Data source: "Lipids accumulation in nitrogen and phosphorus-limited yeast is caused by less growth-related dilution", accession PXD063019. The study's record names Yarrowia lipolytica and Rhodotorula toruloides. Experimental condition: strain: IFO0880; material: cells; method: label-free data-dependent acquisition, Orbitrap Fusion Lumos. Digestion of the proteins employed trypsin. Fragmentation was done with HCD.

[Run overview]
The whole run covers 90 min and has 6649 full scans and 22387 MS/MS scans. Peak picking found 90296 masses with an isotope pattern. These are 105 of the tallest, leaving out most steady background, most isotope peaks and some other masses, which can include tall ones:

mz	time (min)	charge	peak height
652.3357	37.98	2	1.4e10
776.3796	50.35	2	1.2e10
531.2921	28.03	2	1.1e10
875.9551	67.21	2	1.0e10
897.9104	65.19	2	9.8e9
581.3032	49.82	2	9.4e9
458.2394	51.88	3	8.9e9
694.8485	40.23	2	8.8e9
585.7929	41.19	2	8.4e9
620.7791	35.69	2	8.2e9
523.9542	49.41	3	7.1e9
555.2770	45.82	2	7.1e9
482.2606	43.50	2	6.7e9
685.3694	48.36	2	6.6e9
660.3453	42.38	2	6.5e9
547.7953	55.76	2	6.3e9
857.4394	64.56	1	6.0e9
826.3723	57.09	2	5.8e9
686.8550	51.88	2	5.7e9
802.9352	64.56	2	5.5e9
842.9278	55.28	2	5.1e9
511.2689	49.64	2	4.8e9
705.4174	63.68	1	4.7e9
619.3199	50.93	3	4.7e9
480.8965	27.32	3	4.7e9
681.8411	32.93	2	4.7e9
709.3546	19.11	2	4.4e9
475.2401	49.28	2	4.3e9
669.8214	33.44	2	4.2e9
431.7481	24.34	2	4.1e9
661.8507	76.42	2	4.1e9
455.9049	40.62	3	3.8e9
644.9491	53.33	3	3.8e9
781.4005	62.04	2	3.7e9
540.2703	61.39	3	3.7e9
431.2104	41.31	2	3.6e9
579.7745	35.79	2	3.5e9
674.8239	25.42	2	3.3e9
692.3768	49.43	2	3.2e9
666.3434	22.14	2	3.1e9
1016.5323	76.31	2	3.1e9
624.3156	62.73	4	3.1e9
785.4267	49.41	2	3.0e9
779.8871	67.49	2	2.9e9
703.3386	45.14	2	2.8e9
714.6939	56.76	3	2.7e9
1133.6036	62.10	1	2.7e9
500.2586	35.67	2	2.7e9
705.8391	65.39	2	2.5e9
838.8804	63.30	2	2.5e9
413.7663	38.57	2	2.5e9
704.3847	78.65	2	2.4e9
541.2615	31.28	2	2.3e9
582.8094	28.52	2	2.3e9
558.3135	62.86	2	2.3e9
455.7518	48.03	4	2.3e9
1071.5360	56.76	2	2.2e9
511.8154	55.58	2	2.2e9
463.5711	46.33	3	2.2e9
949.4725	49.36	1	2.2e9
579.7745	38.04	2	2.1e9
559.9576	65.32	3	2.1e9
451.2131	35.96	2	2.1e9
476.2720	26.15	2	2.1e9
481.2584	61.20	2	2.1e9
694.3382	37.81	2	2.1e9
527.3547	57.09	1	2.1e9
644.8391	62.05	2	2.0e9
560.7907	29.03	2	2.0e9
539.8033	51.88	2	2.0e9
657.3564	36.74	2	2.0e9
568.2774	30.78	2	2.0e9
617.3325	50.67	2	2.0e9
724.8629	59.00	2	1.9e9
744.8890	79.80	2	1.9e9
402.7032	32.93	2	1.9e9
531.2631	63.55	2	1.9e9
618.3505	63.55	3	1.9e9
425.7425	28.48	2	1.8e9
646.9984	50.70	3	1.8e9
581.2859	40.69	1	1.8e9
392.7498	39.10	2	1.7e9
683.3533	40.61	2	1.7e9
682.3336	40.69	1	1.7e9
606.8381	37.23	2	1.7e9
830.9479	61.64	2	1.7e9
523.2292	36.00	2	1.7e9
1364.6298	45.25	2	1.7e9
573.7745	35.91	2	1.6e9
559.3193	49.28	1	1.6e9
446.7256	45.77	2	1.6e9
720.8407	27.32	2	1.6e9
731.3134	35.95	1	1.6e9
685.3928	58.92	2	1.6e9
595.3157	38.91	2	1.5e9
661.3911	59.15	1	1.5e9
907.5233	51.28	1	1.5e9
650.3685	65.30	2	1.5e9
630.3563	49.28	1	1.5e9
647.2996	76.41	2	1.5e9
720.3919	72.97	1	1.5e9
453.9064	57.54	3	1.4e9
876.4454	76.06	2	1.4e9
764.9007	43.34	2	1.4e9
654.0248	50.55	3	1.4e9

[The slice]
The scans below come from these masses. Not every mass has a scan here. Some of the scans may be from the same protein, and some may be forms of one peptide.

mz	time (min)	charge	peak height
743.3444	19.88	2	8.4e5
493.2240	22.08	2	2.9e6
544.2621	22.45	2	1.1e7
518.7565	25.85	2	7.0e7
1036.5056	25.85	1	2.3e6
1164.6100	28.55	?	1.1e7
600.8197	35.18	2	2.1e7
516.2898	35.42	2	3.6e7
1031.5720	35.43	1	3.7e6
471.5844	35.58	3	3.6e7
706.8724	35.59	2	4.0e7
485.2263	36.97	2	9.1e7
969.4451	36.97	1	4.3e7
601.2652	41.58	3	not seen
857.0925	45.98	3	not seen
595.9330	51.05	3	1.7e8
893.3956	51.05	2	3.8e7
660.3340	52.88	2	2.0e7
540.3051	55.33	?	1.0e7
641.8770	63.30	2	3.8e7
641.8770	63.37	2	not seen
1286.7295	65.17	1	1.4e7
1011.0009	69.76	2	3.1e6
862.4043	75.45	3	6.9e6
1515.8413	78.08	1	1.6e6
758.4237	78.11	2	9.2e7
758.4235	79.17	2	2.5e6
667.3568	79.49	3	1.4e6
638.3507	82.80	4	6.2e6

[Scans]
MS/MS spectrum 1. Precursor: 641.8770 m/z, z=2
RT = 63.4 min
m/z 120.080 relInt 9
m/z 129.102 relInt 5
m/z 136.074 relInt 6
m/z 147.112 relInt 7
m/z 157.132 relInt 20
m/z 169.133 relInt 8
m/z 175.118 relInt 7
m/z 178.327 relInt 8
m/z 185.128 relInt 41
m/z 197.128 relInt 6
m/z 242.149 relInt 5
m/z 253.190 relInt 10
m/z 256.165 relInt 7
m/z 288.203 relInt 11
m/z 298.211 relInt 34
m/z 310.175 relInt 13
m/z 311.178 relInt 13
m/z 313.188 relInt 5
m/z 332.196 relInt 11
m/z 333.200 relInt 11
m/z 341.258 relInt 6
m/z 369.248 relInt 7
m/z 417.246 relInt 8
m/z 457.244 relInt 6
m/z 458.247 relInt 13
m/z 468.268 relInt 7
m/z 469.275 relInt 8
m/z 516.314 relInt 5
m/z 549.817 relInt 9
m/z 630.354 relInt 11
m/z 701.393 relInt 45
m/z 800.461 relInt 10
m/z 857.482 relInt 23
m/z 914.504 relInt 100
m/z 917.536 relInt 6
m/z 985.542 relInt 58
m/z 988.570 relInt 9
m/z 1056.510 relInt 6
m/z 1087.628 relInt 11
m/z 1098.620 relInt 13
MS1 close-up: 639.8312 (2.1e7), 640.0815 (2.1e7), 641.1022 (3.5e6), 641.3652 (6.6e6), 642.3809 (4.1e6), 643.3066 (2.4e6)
Ions assigned:
175.118 y1 +R
288.203 y2 +I
417.246 y3 +E
516.314 y4 +V
630.354 y5 +N
701.393 y6 +A
800.461 y7 +V
857.482 y8 +G
914.504 y9 +G
985.542 y10 +A
1098.620 y11 +L
549.817 y11 2+
185.128 b2 +LA
298.211 b3 +L
369.248 b4 +A
157.132 a2
242.149 internal LAG
256.165 internal ALA
313.188 internal ALAG
Best match: LALAGGVANVEIR
Certainty: 0.99
From: BY PROTMAP: gi|342320670|gb|EGU12609.1| Proteophosphoglycan ppg4 [Rhodotorula glutinis ATCC 204091] (FGENESH: predicted gene_1.681, A0A0K3C8L8)

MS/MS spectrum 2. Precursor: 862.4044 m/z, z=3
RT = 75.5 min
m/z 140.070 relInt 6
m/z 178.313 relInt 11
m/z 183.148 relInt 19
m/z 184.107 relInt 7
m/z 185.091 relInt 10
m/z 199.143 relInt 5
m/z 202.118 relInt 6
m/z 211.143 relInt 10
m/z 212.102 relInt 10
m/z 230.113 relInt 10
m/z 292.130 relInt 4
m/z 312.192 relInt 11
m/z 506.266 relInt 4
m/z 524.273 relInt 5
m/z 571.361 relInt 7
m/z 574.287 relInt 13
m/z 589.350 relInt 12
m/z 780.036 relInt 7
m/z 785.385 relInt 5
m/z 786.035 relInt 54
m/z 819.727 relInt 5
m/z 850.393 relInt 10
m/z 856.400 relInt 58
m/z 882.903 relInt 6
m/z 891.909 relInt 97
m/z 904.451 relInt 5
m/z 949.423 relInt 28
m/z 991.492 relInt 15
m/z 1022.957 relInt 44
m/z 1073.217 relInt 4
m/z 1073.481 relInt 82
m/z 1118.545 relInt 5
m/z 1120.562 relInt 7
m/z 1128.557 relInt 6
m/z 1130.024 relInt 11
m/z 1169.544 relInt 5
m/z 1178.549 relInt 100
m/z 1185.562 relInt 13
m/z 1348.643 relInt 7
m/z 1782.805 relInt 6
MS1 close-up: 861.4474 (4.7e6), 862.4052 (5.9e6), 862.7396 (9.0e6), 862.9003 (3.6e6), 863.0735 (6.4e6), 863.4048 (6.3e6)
Ions assigned:
589.350 y5
904.451 y8 +EAD
991.492 y9 +S
1128.557 y10 +H
1185.562 y11 +G
1348.643 y12 +Y
1782.805 y16
891.909 y16 2+
949.423 y17 2+ +D
1022.957 y18 2+ +F
1073.481 y19 2+ +T
1130.024 y20 2+ +I
1178.549 y21 2+ +P
786.035 y21 3+
230.113 b2 +QT
882.903 y16-H2O 2+
1169.544 y21-H2O 2+
212.102 b2-H2O
524.273 b5-NH3
785.385 b7-H2O
202.118 a2
856.400 p-H2O 3+
183.148 internal PI-CO
185.091 internal PS
211.143 internal PI
312.192 internal TPI
574.287 internal PITFD
Best match: QTPITFDPSSYYGHSEADLGIMR
Certainty: 0.99
From: protein-ribulosamine 3-kinase (FGENESH: predicted gene_9.8, A0A0K3CNR0)

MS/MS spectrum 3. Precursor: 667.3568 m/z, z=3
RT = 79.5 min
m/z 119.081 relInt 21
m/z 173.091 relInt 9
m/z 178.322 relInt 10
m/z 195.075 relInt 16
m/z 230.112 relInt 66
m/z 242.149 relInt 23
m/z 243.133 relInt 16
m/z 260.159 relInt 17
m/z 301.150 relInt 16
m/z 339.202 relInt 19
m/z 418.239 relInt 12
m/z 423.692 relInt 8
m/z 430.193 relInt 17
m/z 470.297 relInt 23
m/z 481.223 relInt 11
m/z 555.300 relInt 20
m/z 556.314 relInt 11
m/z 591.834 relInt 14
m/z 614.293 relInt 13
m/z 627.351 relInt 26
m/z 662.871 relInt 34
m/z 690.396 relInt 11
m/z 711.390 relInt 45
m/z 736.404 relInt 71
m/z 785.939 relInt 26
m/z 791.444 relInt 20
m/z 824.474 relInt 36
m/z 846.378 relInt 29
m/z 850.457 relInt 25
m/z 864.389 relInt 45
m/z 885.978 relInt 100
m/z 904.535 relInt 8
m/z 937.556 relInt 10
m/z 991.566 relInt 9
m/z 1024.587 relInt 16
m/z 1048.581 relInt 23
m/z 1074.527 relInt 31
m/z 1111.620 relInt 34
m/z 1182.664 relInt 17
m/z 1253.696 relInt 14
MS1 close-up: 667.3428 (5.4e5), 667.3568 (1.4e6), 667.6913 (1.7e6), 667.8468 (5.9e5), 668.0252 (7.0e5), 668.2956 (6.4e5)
Ions assigned:
418.239 y4
555.300 y5 +H
711.390 y7 +GV
824.474 y8 +L
937.556 y9 +I
1024.587 y10 +S
1111.620 y11 +S
556.314 y11 2+
1182.664 y12 +A
591.834 y12 2+
1253.696 y13 +A
627.351 y13 2+
662.871 y14 2+ +A
736.404 y15 2+ +F
785.939 y16 2+ +V
850.457 y17 2+ +E
885.978 y18 2+ +A
230.112 b2 +TQ
301.150 b3 +A
430.193 b4 +E
Best match: TQAEVFAAASSILGVHGVSR
Certainty: 0.99
From: BY PROTMAP: gi|342320670|gb|EGU12609.1| Proteophosphoglycan ppg4 [Rhodotorula glutinis ATCC 204091] (FGENESH: predicted gene_1.681, A0A0K3C8L8)

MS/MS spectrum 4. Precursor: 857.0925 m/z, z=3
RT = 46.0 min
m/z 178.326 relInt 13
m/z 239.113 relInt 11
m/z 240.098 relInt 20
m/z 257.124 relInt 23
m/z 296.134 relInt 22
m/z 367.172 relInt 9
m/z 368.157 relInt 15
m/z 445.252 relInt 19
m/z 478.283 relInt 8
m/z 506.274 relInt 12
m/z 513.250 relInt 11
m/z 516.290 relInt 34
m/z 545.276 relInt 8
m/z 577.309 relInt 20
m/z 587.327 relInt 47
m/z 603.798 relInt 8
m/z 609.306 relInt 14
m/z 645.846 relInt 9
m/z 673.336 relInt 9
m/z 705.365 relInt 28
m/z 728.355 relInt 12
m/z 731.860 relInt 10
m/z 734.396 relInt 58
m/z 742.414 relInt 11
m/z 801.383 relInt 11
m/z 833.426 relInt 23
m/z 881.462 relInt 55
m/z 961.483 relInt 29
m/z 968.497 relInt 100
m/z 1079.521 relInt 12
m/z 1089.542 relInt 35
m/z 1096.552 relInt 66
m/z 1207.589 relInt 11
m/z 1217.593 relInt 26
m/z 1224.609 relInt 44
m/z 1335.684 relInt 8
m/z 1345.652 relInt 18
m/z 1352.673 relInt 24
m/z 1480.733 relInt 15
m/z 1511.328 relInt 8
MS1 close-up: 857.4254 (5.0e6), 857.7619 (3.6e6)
Ions assigned:
445.252 y4
516.290 y5 +A
587.327 y6 +A
734.396 y7 +F
881.462 y8 +F
968.497 y9 +S
1096.552 y10 +Q
1224.609 y11 +Q
1352.673 y12 +Q
1480.733 y13 +Q
296.134 b3 +GTH
506.274 b5 +PL
577.309 b6 +A
705.365 b7 +Q
833.426 b8 +Q
961.483 b9 +Q
1089.542 b10 +Q
545.276 b10 2+
1217.593 b11 +Q
609.306 b11 2+
1345.652 b12 +Q
673.336 b12 2+
801.383 b14 2+ +QQ
1079.521 y10-NH3
1207.589 y11-NH3
603.798 y11-H2O 2+
731.860 y13-H2O 2+
728.355 b13-H2O 2+
239.113 internal TH
257.124 internal QQ
Best match: GTHPLAQQQQQQQQSFFAAAQAR
Certainty: 0.99
From: Cyclin-dependent kinase 1 (FGENESH: predicted gene_3.280, A0A0K3CAQ9)

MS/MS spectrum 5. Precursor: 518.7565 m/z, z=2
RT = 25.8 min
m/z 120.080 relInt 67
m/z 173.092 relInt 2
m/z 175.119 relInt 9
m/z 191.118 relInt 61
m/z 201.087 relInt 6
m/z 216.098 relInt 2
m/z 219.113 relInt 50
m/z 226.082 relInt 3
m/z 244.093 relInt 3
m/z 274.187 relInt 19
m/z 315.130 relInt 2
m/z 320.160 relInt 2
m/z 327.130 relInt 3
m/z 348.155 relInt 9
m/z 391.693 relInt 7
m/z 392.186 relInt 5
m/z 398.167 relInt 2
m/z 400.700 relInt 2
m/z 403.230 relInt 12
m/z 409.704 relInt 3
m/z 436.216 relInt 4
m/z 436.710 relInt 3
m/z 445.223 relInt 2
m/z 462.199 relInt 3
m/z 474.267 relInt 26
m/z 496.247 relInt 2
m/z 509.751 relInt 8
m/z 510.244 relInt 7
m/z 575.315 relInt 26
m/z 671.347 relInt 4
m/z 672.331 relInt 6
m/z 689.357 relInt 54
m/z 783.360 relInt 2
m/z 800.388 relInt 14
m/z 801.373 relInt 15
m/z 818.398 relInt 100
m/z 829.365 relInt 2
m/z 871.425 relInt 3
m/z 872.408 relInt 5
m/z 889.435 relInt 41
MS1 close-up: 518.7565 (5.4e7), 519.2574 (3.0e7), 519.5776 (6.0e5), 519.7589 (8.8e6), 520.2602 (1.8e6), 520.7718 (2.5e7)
Ions assigned:
175.119 y1 +R
274.187 y2 +V
403.230 y3 +E
474.267 y4 +A
575.315 y5 +T
689.357 y6 +N
818.398 y7 +E
409.704 y7 2+
889.435 y8 +A
445.223 y8 2+
219.113 b2 +FA
348.155 b3 +E
462.199 b4 +N
671.347 y6-H2O
672.331 y6-NH3
800.388 y7-H2O
801.373 y7-NH3
400.700 y7-H2O 2+
871.425 y8-H2O
872.408 y8-NH3
436.216 y8-H2O 2+
436.710 y8-NH3 2+
191.118 a2
320.160 a3
509.751 p-H2O 2+
510.244 p-NH3 2+
173.092 internal TA
201.087 internal AE
216.098 internal NT
226.082 internal EN-H2O
244.093 internal EN
315.130 internal AEN
120.080 immonium F
Best match: FAENTAEVR
Certainty: 0.99
From: BY PROTMAP: gi|342320670|gb|EGU12609.1| Proteophosphoglycan ppg4 [Rhodotorula glutinis ATCC 204091] (FGENESH: predicted gene_1.681, A0A0K3C8L8)

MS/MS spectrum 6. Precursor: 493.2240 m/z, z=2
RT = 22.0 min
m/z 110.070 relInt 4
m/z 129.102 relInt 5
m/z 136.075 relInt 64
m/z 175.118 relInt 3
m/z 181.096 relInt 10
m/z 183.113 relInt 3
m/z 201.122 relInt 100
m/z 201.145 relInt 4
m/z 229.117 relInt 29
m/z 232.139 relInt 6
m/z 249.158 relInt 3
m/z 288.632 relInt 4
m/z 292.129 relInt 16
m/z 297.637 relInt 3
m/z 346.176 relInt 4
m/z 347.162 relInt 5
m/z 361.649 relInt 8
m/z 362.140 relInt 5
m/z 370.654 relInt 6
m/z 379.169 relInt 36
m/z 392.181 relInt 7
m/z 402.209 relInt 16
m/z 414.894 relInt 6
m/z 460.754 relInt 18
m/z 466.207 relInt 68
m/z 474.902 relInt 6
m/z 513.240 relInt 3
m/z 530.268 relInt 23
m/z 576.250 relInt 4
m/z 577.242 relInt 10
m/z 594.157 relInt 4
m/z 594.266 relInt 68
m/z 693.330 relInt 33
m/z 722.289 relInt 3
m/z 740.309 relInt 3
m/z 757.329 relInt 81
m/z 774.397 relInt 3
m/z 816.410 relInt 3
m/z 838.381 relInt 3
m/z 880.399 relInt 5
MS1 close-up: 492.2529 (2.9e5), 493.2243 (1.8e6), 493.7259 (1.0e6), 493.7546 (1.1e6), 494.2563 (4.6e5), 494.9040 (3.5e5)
Ions assigned:
175.118 y1 +R
232.139 y2 +G
466.207 y4 +SM(+15.99)
594.266 y5 +Q
297.637 y5 2+
757.329 y6 +Y
229.117 b2 +DL
392.181 b3 +Y
402.209 y4-CH4SO
530.268 y5-CH4SO
576.250 y5-H2O
577.242 y5-NH3
288.632 y5-H2O 2+
693.330 y6-CH4SO
740.309 y6-NH3
370.654 y6-NH3 2+
201.122 a2
292.129 internal YQ
136.075 immonium Y
Best match: DLYQSM(+15.99)GR
Certainty: 0.99
From: Ubiquitin carboxyl-terminal hydrolase (FGENESH: predicted gene_13.148, A0A0K3CP40)

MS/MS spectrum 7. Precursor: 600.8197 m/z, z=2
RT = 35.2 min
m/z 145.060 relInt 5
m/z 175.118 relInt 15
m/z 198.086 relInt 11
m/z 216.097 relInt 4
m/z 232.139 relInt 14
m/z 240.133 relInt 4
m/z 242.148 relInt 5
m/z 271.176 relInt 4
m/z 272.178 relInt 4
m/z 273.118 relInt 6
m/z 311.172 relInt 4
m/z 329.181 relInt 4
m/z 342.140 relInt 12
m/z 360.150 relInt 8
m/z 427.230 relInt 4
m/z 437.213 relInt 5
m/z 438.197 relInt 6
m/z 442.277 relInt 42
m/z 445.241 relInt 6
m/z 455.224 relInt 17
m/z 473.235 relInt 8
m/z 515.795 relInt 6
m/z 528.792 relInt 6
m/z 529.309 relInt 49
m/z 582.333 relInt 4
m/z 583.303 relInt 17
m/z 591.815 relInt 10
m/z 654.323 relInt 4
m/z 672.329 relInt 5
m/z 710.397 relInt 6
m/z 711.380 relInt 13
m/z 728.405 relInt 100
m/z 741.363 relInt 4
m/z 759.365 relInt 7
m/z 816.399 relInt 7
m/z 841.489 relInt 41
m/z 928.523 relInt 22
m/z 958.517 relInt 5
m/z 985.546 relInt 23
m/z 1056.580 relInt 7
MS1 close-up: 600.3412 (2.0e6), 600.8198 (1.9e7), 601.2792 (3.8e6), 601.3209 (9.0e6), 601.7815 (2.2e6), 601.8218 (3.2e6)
Ions assigned:
175.118 y1 +R
232.139 y2 +G
442.277 y4 +PI
529.309 y5 +S
728.405 y7 +QA
841.489 y8 +L
928.523 y9 +S
985.546 y10 +G
1056.580 y11 +A
528.792 y11 2+
145.060 b2 +GS
216.097 b3 +A
273.118 b4 +G
360.150 b5 +S
473.235 b6 +L
672.329 b8 +QA
759.365 b9 +S
582.333 y6-H2O
710.397 y7-H2O
711.380 y7-NH3
198.086 b3-H2O
342.140 b5-H2O
455.224 b6-H2O
654.323 b8-H2O
741.363 b9-H2O
445.241 a6
591.815 p-H2O 2+
242.148 internal LQ
311.172 internal SLQ-H2O
329.181 internal SLQ
Best match: GSAGSLQASPIGR
Certainty: 0.99
From: Cyclin-dependent kinase 1 (FGENESH: predicted gene_3.280, A0A0K3CAQ9)

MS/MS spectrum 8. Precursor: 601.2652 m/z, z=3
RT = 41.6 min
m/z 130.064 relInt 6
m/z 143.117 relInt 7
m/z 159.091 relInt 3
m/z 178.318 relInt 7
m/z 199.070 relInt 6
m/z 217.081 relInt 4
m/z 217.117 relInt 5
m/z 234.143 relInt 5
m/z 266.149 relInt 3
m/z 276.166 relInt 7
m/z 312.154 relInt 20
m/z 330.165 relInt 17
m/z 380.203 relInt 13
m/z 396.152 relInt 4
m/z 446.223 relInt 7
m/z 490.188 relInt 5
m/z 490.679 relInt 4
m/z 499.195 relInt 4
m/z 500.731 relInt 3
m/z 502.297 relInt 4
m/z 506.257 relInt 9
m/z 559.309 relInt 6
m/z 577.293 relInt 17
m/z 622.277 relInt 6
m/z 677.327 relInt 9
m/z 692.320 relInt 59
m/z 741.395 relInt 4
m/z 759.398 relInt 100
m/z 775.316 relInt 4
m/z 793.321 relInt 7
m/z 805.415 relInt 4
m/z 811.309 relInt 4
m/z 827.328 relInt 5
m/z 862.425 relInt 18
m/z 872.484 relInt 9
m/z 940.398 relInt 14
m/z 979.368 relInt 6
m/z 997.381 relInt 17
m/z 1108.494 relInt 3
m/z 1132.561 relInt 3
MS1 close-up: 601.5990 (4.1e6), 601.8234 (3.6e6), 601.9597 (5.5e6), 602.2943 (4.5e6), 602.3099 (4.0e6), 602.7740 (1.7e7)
Ions assigned:
276.166 y2 +TR
506.257 y4 +TE
577.293 y5 +A
692.320 y6 +D
862.425 y8 +GI
396.152 b3 +EEH
793.321 b6 +PNW
997.381 b8 +M(+15.99)G
499.195 b8 2+
775.316 b6-H2O
979.368 b8-H2O
490.188 b8-H2O 2+
490.679 b8-NH3 2+
159.091 immonium W
Best match: EEHPNWM(+15.99)GIDATETR
Certainty: 0.99
From: DUF866-domain-containing protein (AAT19DRAFT_13799, A0A2T0A9S7)

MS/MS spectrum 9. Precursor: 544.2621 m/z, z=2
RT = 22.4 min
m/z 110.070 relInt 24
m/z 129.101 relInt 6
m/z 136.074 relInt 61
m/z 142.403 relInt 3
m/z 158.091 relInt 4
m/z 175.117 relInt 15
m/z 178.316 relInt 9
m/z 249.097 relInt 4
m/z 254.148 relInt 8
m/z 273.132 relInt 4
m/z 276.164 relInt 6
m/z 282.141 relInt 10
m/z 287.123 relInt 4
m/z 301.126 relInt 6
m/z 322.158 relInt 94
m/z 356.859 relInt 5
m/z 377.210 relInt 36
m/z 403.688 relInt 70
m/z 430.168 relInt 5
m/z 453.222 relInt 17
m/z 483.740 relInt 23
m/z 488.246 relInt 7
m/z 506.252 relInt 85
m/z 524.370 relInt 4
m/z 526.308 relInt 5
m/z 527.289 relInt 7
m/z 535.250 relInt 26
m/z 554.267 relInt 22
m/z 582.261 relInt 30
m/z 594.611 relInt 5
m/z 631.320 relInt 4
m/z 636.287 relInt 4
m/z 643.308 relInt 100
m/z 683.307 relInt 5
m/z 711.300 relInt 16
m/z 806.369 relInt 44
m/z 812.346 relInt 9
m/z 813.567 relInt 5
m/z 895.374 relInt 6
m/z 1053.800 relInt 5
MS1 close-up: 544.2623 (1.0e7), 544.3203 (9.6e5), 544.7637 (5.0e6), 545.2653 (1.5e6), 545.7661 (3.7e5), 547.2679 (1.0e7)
Ions assigned:
175.117 y1 +R
276.164 y2 +T
377.210 y3 +T
506.252 y4 +E
643.308 y5 +H
322.158 y5 2+
806.369 y6 +Y
403.688 y6 2+
453.222 y7 2+ +V
282.141 b3 +(-17.03)-QAV
582.261 b5 +YH
711.300 b6 +E
812.346 b7 +T
158.091 y1-NH3
488.246 y4-H2O
254.148 a3
554.267 a5
683.307 a6
535.250 p-H2O 2+
273.132 internal YH-CO
301.126 internal YH
430.168 internal YHE
110.070 immonium H
136.074 immonium Y
Best match: (-17.03)-QAVYHETTR
Certainty: 0.99
From: Ubiquitin carboxyl-terminal hydrolase (FGENESH: predicted gene_13.148, A0A0K3CP40)

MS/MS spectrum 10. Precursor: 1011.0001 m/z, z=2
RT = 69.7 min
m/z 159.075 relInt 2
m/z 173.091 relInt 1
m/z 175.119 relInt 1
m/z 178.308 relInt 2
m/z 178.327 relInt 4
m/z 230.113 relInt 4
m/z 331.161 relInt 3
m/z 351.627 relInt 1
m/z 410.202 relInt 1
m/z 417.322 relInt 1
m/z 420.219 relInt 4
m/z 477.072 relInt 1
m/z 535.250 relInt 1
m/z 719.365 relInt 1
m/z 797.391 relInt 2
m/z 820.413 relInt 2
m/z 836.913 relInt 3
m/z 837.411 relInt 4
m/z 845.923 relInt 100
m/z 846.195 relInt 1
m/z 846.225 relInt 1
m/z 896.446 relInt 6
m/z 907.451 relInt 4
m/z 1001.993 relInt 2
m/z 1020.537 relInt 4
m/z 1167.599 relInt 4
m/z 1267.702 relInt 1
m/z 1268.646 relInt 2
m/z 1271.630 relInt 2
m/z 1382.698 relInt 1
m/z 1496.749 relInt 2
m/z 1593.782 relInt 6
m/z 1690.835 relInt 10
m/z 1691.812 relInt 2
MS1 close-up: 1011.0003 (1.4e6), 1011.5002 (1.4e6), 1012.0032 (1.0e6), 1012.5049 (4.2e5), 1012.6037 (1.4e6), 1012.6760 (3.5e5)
Ions assigned:
175.119 y1 +R
420.219 y4 +SSA
535.250 y5 +D
719.365 y7 +LA
820.413 y8 +T
907.451 y9 +S
1020.537 y10 +L
1167.599 y11 +F
1268.646 y12 +T
1382.698 y13 +N
1593.782 y15 +PN
797.391 y15 2+
1690.835 y16 +P
845.923 y16 2+
896.446 y17 2+ +T
159.075 b2 +SA
230.113 b3 +A
331.161 b4 +T
836.913 y16-H2O 2+
837.411 y16-NH3 2+
410.202 b5-H2O
1001.993 p-H2O 2+
173.091 internal AT
Best match: SAATPPNNTFLSTLADSSAR
Certainty: 0.99
From: BY PROTMAP: gi|342319914|gb|EGU11859.1| Membrane protein [Rhodotorula glutinis ATCC 204091] (FGENESH: predicted gene_2.211, A0A0K3CDC5)

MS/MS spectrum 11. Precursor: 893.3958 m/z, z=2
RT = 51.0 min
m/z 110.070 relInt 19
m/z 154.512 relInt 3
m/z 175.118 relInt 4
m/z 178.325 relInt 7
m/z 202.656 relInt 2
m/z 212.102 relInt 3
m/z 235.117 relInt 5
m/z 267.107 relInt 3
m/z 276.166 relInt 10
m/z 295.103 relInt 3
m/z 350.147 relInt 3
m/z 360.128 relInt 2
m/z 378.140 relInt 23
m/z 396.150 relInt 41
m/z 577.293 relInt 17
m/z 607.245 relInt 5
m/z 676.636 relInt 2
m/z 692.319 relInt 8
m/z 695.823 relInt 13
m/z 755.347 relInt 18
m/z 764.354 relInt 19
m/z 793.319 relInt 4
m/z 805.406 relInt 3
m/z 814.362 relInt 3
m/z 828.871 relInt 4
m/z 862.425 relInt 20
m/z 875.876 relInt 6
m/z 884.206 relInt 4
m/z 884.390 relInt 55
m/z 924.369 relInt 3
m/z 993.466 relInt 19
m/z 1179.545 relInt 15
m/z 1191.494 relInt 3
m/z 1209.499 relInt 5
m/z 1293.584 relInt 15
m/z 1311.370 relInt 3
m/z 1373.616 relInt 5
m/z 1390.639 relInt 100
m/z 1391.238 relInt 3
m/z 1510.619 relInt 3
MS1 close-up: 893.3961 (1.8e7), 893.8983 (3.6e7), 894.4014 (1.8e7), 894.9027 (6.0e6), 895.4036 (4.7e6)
Compared with scan 8, this peptide measures about 16.00 Da lighter. The peaks in common include that scan's b3, b6, y2, y5, y6 and y8.
Ions assigned:
175.118 y1 +R
276.166 y2 +T
577.293 y5 +ATE
692.319 y6 +D
805.406 y7 +I
862.425 y8 +G
993.466 y9 +M
1179.545 y10 +W
1293.584 y11 +N
1390.639 y12 +P
695.823 y12 2+
764.354 y13 2+ +H
828.871 y14 2+ +E
396.150 b3 +EEH
607.245 b5 +PN
793.319 b6 +W
924.369 b7 +M
1209.499 b10 +GID
1510.619 b13 +ATE
1373.616 y12-NH3
755.347 y13-H2O 2+
378.140 b3-H2O
1191.494 b10-H2O
884.390 p-H2O 2+
212.102 internal PN
235.117 internal HP
267.107 internal EH
110.070 immonium H
Best match: EEHPNWMGIDATETR
Certainty: 0.99
From: DUF866-domain-containing protein (AAT19DRAFT_13799, A0A2T0A9S7)

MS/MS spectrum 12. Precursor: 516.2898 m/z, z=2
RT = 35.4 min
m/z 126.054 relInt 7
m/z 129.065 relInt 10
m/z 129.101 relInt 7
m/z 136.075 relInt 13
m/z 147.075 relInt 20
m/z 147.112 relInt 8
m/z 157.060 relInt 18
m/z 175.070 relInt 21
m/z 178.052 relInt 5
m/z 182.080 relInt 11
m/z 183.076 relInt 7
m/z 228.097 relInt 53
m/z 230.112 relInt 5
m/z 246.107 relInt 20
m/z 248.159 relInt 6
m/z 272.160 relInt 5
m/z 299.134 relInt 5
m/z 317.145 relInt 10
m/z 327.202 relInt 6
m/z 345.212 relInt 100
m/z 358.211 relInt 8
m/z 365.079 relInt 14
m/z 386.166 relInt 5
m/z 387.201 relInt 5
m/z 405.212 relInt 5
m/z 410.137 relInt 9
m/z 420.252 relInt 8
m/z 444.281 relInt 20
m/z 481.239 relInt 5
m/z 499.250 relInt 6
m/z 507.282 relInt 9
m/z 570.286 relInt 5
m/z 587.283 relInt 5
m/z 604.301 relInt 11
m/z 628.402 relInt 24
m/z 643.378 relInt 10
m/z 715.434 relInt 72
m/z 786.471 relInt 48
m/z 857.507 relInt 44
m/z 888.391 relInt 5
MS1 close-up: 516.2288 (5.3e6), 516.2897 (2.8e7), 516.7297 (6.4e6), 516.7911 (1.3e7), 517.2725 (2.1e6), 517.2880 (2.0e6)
Ions assigned:
147.112 y1 +K
248.159 y2 +T
345.212 y3 +P
444.281 y4 +V
628.402 y6 +LA
715.434 y7 +S
786.471 y8 +A
857.507 y9 +A
175.070 b2 +SS
246.107 b3 +A
317.145 b4 +A
129.101 y1-H2O
327.202 y3-H2O
420.252 y9-H2O 2+
157.060 b2-H2O
228.097 b3-H2O
299.134 b4-H2O
386.166 b5-H2O
499.250 b6-H2O
570.286 b7-H2O
147.075 a2
507.282 p-H2O 2+
230.112 internal SAA
272.160 internal ASL
Best match: SSAASLAVPTK
Certainty: 0.99
From: BY PROTMAP: gi|342320670|gb|EGU12609.1| Proteophosphoglycan ppg4 [Rhodotorula glutinis ATCC 204091] (FGENESH: predicted gene_1.681, A0A0K3C8L8)

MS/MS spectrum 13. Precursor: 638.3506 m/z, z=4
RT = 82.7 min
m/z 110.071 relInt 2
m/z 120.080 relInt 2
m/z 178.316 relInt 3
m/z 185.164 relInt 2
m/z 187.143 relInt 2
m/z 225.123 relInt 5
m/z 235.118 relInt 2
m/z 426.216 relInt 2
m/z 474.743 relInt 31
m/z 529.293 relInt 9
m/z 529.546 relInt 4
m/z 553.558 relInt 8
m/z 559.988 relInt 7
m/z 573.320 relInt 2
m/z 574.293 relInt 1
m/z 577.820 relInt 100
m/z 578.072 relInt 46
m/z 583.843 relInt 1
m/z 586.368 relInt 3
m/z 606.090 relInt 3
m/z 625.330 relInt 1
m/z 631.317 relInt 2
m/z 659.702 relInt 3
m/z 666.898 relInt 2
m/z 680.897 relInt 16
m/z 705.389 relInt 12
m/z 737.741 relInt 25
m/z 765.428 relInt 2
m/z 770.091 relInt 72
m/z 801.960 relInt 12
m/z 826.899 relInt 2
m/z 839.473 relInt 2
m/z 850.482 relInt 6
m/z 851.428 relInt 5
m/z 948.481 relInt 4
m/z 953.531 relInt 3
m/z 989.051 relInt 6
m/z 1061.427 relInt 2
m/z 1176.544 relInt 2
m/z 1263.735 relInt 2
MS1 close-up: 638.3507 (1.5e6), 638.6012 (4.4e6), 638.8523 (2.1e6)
Ions assigned:
625.330 y5
851.428 y7 +PE
426.216 y7 2+
948.481 y8 +P
474.743 y8 2+
839.473 y14 2+
559.988 y14 3+
953.531 y16 2+ +LD
989.051 y17 2+ +A
659.702 y17 3+
705.389 y18 3+ +H
737.741 y19 3+ +P
553.558 y19 4+
770.091 y20 3+ +P
577.820 y20 4+
606.090 y21 4+ +I
574.293 b5
801.960 b14 2+
850.482 b15 2+ +P
225.123 b2-H2O
235.118 internal PH
631.317 internal PPHALD
110.071 immonium H
120.080 immonium F
578.072 y20 4+ M+1
Best match: (+42.01)-SIPPHALDLLRPLHPPETTFTR
Certainty: 0.90
From: protein-ribulosamine 3-kinase (FGENESH: predicted gene_9.8, A0A0K3CNR0)

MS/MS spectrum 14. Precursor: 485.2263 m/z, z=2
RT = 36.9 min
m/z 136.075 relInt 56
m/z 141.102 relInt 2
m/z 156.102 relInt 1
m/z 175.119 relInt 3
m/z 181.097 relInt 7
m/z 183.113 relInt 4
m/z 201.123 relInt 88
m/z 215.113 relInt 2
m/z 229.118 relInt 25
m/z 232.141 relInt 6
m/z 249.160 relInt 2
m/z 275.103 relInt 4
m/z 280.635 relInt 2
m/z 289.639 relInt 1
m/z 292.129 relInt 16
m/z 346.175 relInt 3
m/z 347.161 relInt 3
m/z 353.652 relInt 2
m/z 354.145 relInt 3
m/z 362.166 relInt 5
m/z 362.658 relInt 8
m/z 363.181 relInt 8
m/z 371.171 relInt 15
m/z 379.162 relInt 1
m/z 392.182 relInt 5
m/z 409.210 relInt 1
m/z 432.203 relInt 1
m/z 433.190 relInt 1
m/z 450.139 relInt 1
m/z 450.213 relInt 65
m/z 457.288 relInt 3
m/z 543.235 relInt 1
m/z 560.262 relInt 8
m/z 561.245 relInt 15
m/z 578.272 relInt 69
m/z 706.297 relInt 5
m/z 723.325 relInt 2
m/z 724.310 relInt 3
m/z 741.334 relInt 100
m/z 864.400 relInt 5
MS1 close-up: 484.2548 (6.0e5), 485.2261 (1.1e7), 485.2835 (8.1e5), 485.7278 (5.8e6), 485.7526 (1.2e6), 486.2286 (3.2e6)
Relative to scan 6, this peptide measures about 16.00 Da lighter. Shared peaks include that scan's b2, b3, y1 and y2. Shifted by that mass, divided by the ion's charge: that scan's y4 to 450.213, y5 to 578.272, y5 2+ to 289.639, y6 to 741.334.
Ions assigned:
175.119 y1 +R
232.141 y2 +G
363.181 y3 +M
450.213 y4 +S
578.272 y5 +Q
289.639 y5 2+
741.334 y6 +Y
371.171 y6 2+
229.118 b2 +DL
392.182 b3 +Y
215.113 y2-NH3
432.203 y4-H2O
433.190 y4-NH3
560.262 y5-H2O
561.245 y5-NH3
280.635 y5-H2O 2+
723.325 y6-H2O
724.310 y6-NH3
362.166 y6-H2O 2+
362.658 y6-NH3 2+
201.123 a2
292.129 internal YQ
379.162 internal YQS
136.075 immonium Y
Best match: DLYQSMGR
Certainty: 0.99
From: Ubiquitin carboxyl-terminal hydrolase (FGENESH: predicted gene_13.148, A0A0K3CP40)

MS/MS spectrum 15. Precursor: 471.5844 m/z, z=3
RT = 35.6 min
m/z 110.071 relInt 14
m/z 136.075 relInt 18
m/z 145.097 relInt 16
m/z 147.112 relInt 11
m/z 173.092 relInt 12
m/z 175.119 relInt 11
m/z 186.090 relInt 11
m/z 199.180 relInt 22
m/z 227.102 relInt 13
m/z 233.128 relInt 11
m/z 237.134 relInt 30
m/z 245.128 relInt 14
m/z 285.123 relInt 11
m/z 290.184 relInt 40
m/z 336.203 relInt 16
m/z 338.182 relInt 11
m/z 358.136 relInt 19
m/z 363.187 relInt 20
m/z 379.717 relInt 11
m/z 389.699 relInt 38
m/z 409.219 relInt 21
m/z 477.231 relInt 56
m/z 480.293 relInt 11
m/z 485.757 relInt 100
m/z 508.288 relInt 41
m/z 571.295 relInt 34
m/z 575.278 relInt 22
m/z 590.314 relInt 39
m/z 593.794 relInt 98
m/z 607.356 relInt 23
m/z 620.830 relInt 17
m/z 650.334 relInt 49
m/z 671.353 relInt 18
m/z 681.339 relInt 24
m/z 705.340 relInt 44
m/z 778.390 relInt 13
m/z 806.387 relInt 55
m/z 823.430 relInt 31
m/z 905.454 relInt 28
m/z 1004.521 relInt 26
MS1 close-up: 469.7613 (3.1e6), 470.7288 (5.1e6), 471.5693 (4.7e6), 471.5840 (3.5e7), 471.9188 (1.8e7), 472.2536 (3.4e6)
Ions assigned:
147.112 y1 +K
363.187 y3 +SE
477.231 y4 +N
590.314 y5 +L
705.340 y6 +D
806.387 y7 +T
905.454 y8 +V
1004.521 y9 +V
571.295 y10 2+ +H
620.830 y11 2+ +V
671.353 y12 2+ +T
173.092 b2 +AT
409.219 b4 +VH
508.288 b5 +V
607.356 b6 +V
823.430 b8 +TD
145.097 a2
480.293 a5
237.134 internal VH
336.203 internal VHV
338.182 internal TVH
110.071 immonium H
Best match: ATVHVVTDLNSEK
Certainty: 0.99
From: BY PROTMAP: gi|342320670|gb|EGU12609.1| Proteophosphoglycan ppg4 [Rhodotorula glutinis ATCC 204091] (FGENESH: predicted gene_1.681, A0A0K3C8L8)

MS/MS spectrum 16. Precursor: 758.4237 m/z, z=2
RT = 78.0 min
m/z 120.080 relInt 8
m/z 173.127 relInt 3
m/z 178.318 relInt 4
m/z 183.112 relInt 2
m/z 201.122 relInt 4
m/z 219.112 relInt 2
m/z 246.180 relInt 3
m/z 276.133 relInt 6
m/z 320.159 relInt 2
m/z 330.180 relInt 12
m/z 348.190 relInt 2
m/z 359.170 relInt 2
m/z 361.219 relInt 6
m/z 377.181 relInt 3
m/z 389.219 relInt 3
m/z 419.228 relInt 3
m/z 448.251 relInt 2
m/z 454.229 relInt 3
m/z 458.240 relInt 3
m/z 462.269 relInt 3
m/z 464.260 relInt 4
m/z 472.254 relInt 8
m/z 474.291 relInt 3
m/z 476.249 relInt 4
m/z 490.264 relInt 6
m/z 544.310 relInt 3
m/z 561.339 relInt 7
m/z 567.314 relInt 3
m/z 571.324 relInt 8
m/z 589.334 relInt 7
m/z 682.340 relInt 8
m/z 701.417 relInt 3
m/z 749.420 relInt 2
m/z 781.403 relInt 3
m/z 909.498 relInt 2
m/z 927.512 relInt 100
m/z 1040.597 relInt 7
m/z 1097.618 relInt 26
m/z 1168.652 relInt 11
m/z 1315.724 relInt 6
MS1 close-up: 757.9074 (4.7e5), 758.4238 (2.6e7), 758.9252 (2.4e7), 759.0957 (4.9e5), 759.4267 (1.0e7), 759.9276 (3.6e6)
Ions assigned:
246.180 y2 +VK
474.291 y4 +LD
701.417 y7 +GAV
927.512 y9 +PE
464.260 y9 2+
1040.597 y10 +L
1097.618 y11 +G
1168.652 y12 +A
1315.724 y13 +F
201.122 b2 +VT
348.190 b3 +F
419.228 b4 +A
476.249 b5 +G
589.334 b6 +L
909.498 y9-H2O
183.112 b2-H2O
330.180 b3-H2O
458.240 b5-H2O
571.324 b6-H2O
173.127 a2
448.251 a5
561.339 a6
749.420 p-H2O 2+
219.112 internal FA
276.133 internal FAG
320.159 internal TFA
377.181 internal TFAG
389.219 internal FAGL
454.229 internal PEGAV
567.314 internal PEGAVL
120.080 immonium F
Best match: VTFAGLPEGAVLDVK
Certainty: 0.99
From: BY PROTMAP: gi|342320670|gb|EGU12609.1| Proteophosphoglycan ppg4 [Rhodotorula glutinis ATCC 204091] (FGENESH: predicted gene_1.681, A0A0K3C8L8)

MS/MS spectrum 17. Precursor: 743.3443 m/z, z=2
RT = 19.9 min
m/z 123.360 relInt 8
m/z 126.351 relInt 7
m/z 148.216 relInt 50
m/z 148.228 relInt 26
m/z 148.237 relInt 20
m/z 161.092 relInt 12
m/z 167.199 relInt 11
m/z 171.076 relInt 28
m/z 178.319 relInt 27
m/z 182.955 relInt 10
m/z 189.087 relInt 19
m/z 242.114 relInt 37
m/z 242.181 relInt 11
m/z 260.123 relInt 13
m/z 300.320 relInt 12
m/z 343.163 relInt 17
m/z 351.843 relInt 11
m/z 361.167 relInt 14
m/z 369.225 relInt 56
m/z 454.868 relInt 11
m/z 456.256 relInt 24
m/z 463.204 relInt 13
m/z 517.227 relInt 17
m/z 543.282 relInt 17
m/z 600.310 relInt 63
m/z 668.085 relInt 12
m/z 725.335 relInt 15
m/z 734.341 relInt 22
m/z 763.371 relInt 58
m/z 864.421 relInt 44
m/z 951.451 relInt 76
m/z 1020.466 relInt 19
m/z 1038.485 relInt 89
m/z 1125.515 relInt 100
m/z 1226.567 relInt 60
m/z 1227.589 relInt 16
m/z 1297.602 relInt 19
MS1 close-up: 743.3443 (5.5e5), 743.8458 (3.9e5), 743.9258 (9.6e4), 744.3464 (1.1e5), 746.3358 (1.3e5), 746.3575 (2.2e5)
Ions assigned:
369.225 y3 +PPR
456.256 y4 +S
543.282 y5 +S
600.310 y6 +G
763.371 y7 +Y
864.421 y8 +T
951.451 y9 +S
1038.485 y10 +S
1125.515 y11 +S
1226.567 y12 +T
1297.602 y13 +A
189.087 b2 +TS
260.123 b3 +A
361.167 b4 +T
1020.466 y10-H2O
171.076 b2-H2O
242.114 b3-H2O
343.163 b4-H2O
517.227 b6-H2O
161.092 a2
734.341 p-H2O 2+
Best match: TSATSSSTYGSSPPR
Certainty: 0.99
From: BY PROTMAP: gi|472580892|gb|EMS18659.1| N-acetyltransferase [Rhodosporidium toruloides NP11] gi|647403462|emb|CDR49576.1| RHTO0S28e00804g1_1 [Rhodosporidium toruloides] (FGENESH: predicted gene_5.229, A0A0K3CD52)

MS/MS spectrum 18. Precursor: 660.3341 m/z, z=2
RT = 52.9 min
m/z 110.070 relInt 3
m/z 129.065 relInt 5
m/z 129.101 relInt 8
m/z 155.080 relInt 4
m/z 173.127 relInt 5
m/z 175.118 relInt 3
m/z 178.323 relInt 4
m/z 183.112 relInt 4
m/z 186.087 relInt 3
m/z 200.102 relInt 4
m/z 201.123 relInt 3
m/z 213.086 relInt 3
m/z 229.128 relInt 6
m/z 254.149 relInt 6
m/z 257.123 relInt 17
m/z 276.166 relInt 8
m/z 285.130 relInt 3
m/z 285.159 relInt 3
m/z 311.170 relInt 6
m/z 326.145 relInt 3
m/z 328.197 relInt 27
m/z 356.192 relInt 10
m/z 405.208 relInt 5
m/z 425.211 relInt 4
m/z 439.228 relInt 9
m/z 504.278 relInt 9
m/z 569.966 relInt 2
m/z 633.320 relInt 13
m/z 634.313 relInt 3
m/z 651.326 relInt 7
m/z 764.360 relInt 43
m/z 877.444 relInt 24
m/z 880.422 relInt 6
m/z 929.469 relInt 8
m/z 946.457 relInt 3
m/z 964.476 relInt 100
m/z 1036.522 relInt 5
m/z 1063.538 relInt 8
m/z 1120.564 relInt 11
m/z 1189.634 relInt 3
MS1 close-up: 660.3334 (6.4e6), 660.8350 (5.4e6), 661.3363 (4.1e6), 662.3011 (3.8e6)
Ions assigned:
175.118 y1 +R
276.166 y2 +T
405.208 y3 +E
504.278 y4 +V
633.320 y5 +E
764.360 y6 +M
877.444 y7 +I
439.228 y7 2+
964.476 y8 +S
1063.538 y9 +V
1120.564 y10 +G
129.065 b2 +AG
200.102 b3 +A
257.123 b4 +G
356.192 b5 +V
946.457 y8-H2O
425.211 b6-H2O
229.128 a4
328.197 a5
651.326 p-H2O 2+
173.127 internal SI-CO
183.112 internal SI-H2O
186.087 internal GAG
201.123 internal SI
Best match: AGAGVSIMEVETR
Certainty: 0.99
From: DUF866-domain-containing protein (AAT19DRAFT_13799, A0A2T0A9S7)

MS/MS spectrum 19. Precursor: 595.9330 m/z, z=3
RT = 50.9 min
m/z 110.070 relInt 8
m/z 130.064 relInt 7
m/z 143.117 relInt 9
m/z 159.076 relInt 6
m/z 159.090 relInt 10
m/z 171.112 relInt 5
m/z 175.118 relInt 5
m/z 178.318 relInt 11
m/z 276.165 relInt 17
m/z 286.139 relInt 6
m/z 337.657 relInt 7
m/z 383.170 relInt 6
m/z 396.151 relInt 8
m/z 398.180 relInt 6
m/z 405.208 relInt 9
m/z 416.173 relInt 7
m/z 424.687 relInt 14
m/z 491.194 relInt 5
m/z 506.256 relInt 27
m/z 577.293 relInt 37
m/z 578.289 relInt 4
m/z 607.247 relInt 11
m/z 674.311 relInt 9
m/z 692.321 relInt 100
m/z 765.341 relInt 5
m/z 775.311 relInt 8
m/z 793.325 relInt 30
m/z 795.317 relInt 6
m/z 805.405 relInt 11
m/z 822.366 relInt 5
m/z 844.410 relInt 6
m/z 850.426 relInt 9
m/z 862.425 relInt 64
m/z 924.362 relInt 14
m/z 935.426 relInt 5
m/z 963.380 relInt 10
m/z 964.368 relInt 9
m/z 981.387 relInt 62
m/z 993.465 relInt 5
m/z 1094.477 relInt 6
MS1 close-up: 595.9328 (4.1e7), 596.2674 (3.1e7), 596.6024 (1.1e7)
Same neutral mass as scan 11, in a different charge state and at about the same time. The peaks in common include that scan's b7, y1, y2, y5, y6, y7, y8 and y9.
Ions assigned:
175.118 y1 +R
276.165 y2 +T
405.208 y3 +E
506.256 y4 +T
577.293 y5 +A
692.321 y6 +D
805.405 y7 +I
862.425 y8 +G
993.465 y9 +M
396.151 b3 +EEH
607.247 b5 +PN
793.325 b6 +W
924.362 b7 +M
981.387 b8 +G
491.194 b8 2+
1094.477 b9 +I
674.311 y6-H2O
337.657 y6-H2O 2+
844.410 y8-H2O
775.311 b6-H2O
963.380 b8-H2O
964.368 b8-NH3
143.117 internal GI-CO
171.112 internal GI
286.139 internal GID
398.180 internal PNW
110.070 immonium H
159.090 immonium W
Best match: EEHPNWMGIDATETR
Certainty: 0.99
From: DUF866-domain-containing protein (AAT19DRAFT_13799, A0A2T0A9S7)

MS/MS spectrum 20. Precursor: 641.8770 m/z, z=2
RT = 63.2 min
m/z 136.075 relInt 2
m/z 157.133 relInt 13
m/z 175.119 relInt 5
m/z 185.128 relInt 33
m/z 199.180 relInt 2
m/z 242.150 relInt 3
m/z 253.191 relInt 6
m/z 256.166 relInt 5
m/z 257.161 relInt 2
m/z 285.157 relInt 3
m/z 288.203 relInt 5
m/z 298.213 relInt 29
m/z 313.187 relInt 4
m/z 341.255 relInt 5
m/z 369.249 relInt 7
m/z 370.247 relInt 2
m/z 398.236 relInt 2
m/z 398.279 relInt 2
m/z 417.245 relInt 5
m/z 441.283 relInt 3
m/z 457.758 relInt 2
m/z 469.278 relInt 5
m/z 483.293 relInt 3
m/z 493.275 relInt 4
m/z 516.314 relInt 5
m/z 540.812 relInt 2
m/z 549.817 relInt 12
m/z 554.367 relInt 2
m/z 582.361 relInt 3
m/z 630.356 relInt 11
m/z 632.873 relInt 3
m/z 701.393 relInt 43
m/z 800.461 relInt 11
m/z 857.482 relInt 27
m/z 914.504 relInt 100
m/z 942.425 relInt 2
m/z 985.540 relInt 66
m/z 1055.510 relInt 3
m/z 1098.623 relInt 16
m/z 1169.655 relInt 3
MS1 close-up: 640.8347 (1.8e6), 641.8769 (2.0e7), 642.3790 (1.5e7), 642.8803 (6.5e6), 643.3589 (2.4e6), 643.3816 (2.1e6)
Same precursor as scan 1 and at about the same time. The peaks in common include that scan's y5, y6, y7, y8, y9, y10, y11 and y11 2+.
Ions assigned:
175.119 y1 +R
288.203 y2 +I
417.245 y3 +E
516.314 y4 +V
630.356 y5 +N
701.393 y6 +A
800.461 y7 +V
857.482 y8 +G
914.504 y9 +G
457.758 y9 2+
985.540 y10 +A
493.275 y10 2+
1098.623 y11 +L
549.817 y11 2+
1169.655 y12 +A
185.128 b2 +LA
298.213 b3 +L
369.249 b4 +A
483.293 b6 +GG
582.361 b7 +V
540.812 y11-H2O 2+
157.133 a2
341.255 a4
554.367 a7
632.873 p-H2O 2+
242.150 internal LAG
256.166 internal ALA
285.157 internal VAN
313.187 internal ALAG
Best match: LALAGGVANVEIR
Certainty: 0.99
From: BY PROTMAP: gi|342320670|gb|EGU12609.1| Proteophosphoglycan ppg4 [Rhodotorula glutinis ATCC 204091] (FGENESH: predicted gene_1.681, A0A0K3C8L8)

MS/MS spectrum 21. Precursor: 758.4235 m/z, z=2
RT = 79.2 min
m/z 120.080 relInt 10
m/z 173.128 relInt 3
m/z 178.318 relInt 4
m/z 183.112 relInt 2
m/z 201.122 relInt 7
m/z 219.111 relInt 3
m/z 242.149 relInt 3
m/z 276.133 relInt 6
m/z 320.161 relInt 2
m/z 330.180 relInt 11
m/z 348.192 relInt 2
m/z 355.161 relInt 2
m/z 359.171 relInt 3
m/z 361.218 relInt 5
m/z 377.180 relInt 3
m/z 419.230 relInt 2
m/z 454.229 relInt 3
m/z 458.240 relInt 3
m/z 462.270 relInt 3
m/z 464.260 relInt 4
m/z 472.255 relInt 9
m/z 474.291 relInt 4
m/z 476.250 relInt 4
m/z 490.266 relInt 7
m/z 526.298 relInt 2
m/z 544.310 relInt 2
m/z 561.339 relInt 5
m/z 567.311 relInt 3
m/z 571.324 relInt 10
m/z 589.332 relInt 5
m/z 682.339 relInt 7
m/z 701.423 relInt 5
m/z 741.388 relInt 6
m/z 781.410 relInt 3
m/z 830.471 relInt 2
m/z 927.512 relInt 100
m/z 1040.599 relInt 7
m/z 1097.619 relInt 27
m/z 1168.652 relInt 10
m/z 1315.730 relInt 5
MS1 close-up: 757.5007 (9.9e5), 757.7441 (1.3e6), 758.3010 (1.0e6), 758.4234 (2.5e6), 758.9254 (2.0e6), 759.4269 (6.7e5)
Same precursor as scan 16. Recurring here: that scan's y4, y7, y9, y9 2+, y10, y11, y12 and y13.
Ions assigned:
474.291 y4
701.423 y7 +GAV
830.471 y8 +E
927.512 y9 +P
464.260 y9 2+
1040.599 y10 +L
1097.619 y11 +G
1168.652 y12 +A
1315.730 y13 +F
201.122 b2 +VT
348.192 b3 +F
419.230 b4 +A
476.250 b5 +G
589.332 b6 +L
183.112 b2-H2O
330.180 b3-H2O
458.240 b5-H2O
571.324 b6-H2O
173.128 a2
561.339 a6
219.111 internal FA
242.149 internal AGL
276.133 internal FAG
320.161 internal TFA
355.161 internal PEGA
377.180 internal TFAG
454.229 internal PEGAV
567.311 internal PEGAVL
120.080 immonium F
Best match: VTFAGLPEGAVLDVK
Certainty: 0.99
From: BY PROTMAP: gi|342320670|gb|EGU12609.1| Proteophosphoglycan ppg4 [Rhodotorula glutinis ATCC 204091] (FGENESH: predicted gene_1.681, A0A0K3C8L8)

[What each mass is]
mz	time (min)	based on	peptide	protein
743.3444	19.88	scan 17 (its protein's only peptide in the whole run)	TSATSSSTYGSSPPR	BY PROTMAP: gi|472580892|gb|EMS18659.1| N-acetyltransferase [Rhodosporidium toruloides NP11] gi|647403462|emb|CDR49576.1| RHTO0S28e00804g1_1 [Rhodosporidium toruloides] (A0A0K3CD52) (rests on one peptide)
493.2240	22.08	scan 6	DLYQSM(+15.99)GR	Ubiquitin carboxyl-terminal hydrolase (A0A0K3CP40)
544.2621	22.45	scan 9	(-17.03)-QAVYHETTR	Ubiquitin carboxyl-terminal hydrolase (A0A0K3CP40)
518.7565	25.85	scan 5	FAENTAEVR	BY PROTMAP: gi|342320670|gb|EGU12609.1| Proteophosphoglycan ppg4 [Rhodotorula glutinis ATCC 204091] (A0A0K3C8L8)
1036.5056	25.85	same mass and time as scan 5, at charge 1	FAENTAEVR	BY PROTMAP: gi|342320670|gb|EGU12609.1| Proteophosphoglycan ppg4 [Rhodotorula glutinis ATCC 204091] (A0A0K3C8L8)
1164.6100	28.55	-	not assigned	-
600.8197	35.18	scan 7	GSAGSLQASPIGR	Cyclin-dependent kinase 1 (A0A0K3CAQ9)
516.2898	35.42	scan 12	SSAASLAVPTK	BY PROTMAP: gi|342320670|gb|EGU12609.1| Proteophosphoglycan ppg4 [Rhodotorula glutinis ATCC 204091] (A0A0K3C8L8)
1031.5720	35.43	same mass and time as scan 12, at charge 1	SSAASLAVPTK	BY PROTMAP: gi|342320670|gb|EGU12609.1| Proteophosphoglycan ppg4 [Rhodotorula glutinis ATCC 204091] (A0A0K3C8L8)
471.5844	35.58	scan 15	ATVHVVTDLNSEK	BY PROTMAP: gi|342320670|gb|EGU12609.1| Proteophosphoglycan ppg4 [Rhodotorula glutinis ATCC 204091] (A0A0K3C8L8)
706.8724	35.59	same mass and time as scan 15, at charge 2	ATVHVVTDLNSEK	BY PROTMAP: gi|342320670|gb|EGU12609.1| Proteophosphoglycan ppg4 [Rhodotorula glutinis ATCC 204091] (A0A0K3C8L8)
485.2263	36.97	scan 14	DLYQSMGR	Ubiquitin carboxyl-terminal hydrolase (A0A0K3CP40)
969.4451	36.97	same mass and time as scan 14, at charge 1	DLYQSMGR	Ubiquitin carboxyl-terminal hydrolase (A0A0K3CP40)
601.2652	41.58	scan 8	EEHPNWM(+15.99)GIDATETR	DUF866-domain-containing protein (A0A2T0A9S7)
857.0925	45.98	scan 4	GTHPLAQQQQQQQQSFFAAAQAR	Cyclin-dependent kinase 1 (A0A0K3CAQ9)
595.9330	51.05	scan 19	EEHPNWMGIDATETR	DUF866-domain-containing protein (A0A2T0A9S7)
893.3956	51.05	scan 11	EEHPNWMGIDATETR	DUF866-domain-containing protein (A0A2T0A9S7)
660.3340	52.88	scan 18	AGAGVSIMEVETR	DUF866-domain-containing protein (A0A2T0A9S7)
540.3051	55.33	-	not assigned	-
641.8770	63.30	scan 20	LALAGGVANVEIR	BY PROTMAP: gi|342320670|gb|EGU12609.1| Proteophosphoglycan ppg4 [Rhodotorula glutinis ATCC 204091] (A0A0K3C8L8)
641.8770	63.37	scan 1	LALAGGVANVEIR	BY PROTMAP: gi|342320670|gb|EGU12609.1| Proteophosphoglycan ppg4 [Rhodotorula glutinis ATCC 204091] (A0A0K3C8L8)
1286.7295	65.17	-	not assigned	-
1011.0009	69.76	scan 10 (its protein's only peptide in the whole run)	SAATPPNNTFLSTLADSSAR	BY PROTMAP: gi|342319914|gb|EGU11859.1| Membrane protein [Rhodotorula glutinis ATCC 204091] (A0A0K3CDC5) (rests on one peptide)
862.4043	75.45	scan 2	QTPITFDPSSYYGHSEADLGIMR	protein-ribulosamine 3-kinase (A0A0K3CNR0)
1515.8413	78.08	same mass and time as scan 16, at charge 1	VTFAGLPEGAVLDVK	BY PROTMAP: gi|342320670|gb|EGU12609.1| Proteophosphoglycan ppg4 [Rhodotorula glutinis ATCC 204091] (A0A0K3C8L8)
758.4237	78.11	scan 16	VTFAGLPEGAVLDVK	BY PROTMAP: gi|342320670|gb|EGU12609.1| Proteophosphoglycan ppg4 [Rhodotorula glutinis ATCC 204091] (A0A0K3C8L8)
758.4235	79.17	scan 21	VTFAGLPEGAVLDVK	BY PROTMAP: gi|342320670|gb|EGU12609.1| Proteophosphoglycan ppg4 [Rhodotorula glutinis ATCC 204091] (A0A0K3C8L8)
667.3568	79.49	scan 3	TQAEVFAAASSILGVHGVSR	BY PROTMAP: gi|342320670|gb|EGU12609.1| Proteophosphoglycan ppg4 [Rhodotorula glutinis ATCC 204091] (A0A0K3C8L8)
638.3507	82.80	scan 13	(+42.01)-SIPPHALDLLRPLHPPETTFTR	protein-ribulosamine 3-kinase (A0A0K3CNR0)

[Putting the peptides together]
- Scans 1, 3, 5, 12, 15, 16, 20 and 21: 6 peptides of BY PROTMAP: gi|342320670|gb|EGU12609.1| Proteophosphoglycan ppg4 [Rhodotorula glutinis ATCC 204091] (FGENESH: predicted gene_1.681, A0A0K3C8L8). These scans cover residues 428-440, 697-707, 750-762, 773-781, 940-959 and 1054-1068 of its 1120 residues.
- Scans 2 and 13: 2 peptides of protein-ribulosamine 3-kinase (FGENESH: predicted gene_9.8, A0A0K3CNR0). These scans cover residues 2-23 and 202-224 of its 293 residues.
- Scans 4 and 7: 2 peptides of Cyclin-dependent kinase 1 (FGENESH: predicted gene_3.280, A0A0K3CAQ9). These scans cover residues 379-401 and 405-417 of its 431 residues.
- Scans 6, 9 and 14: 2 peptides of Ubiquitin carboxyl-terminal hydrolase (FGENESH: predicted gene_13.148, A0A0K3CP40). These scans cover residues 154-161 and 286-294 of its 533 residues.
- Scans 8, 11, 18 and 19: 2 peptides of DUF866-domain-containing protein (AAT19DRAFT_13799, A0A2T0A9S7). These scans cover residues 62-76 and 175-187 of its 191 residues.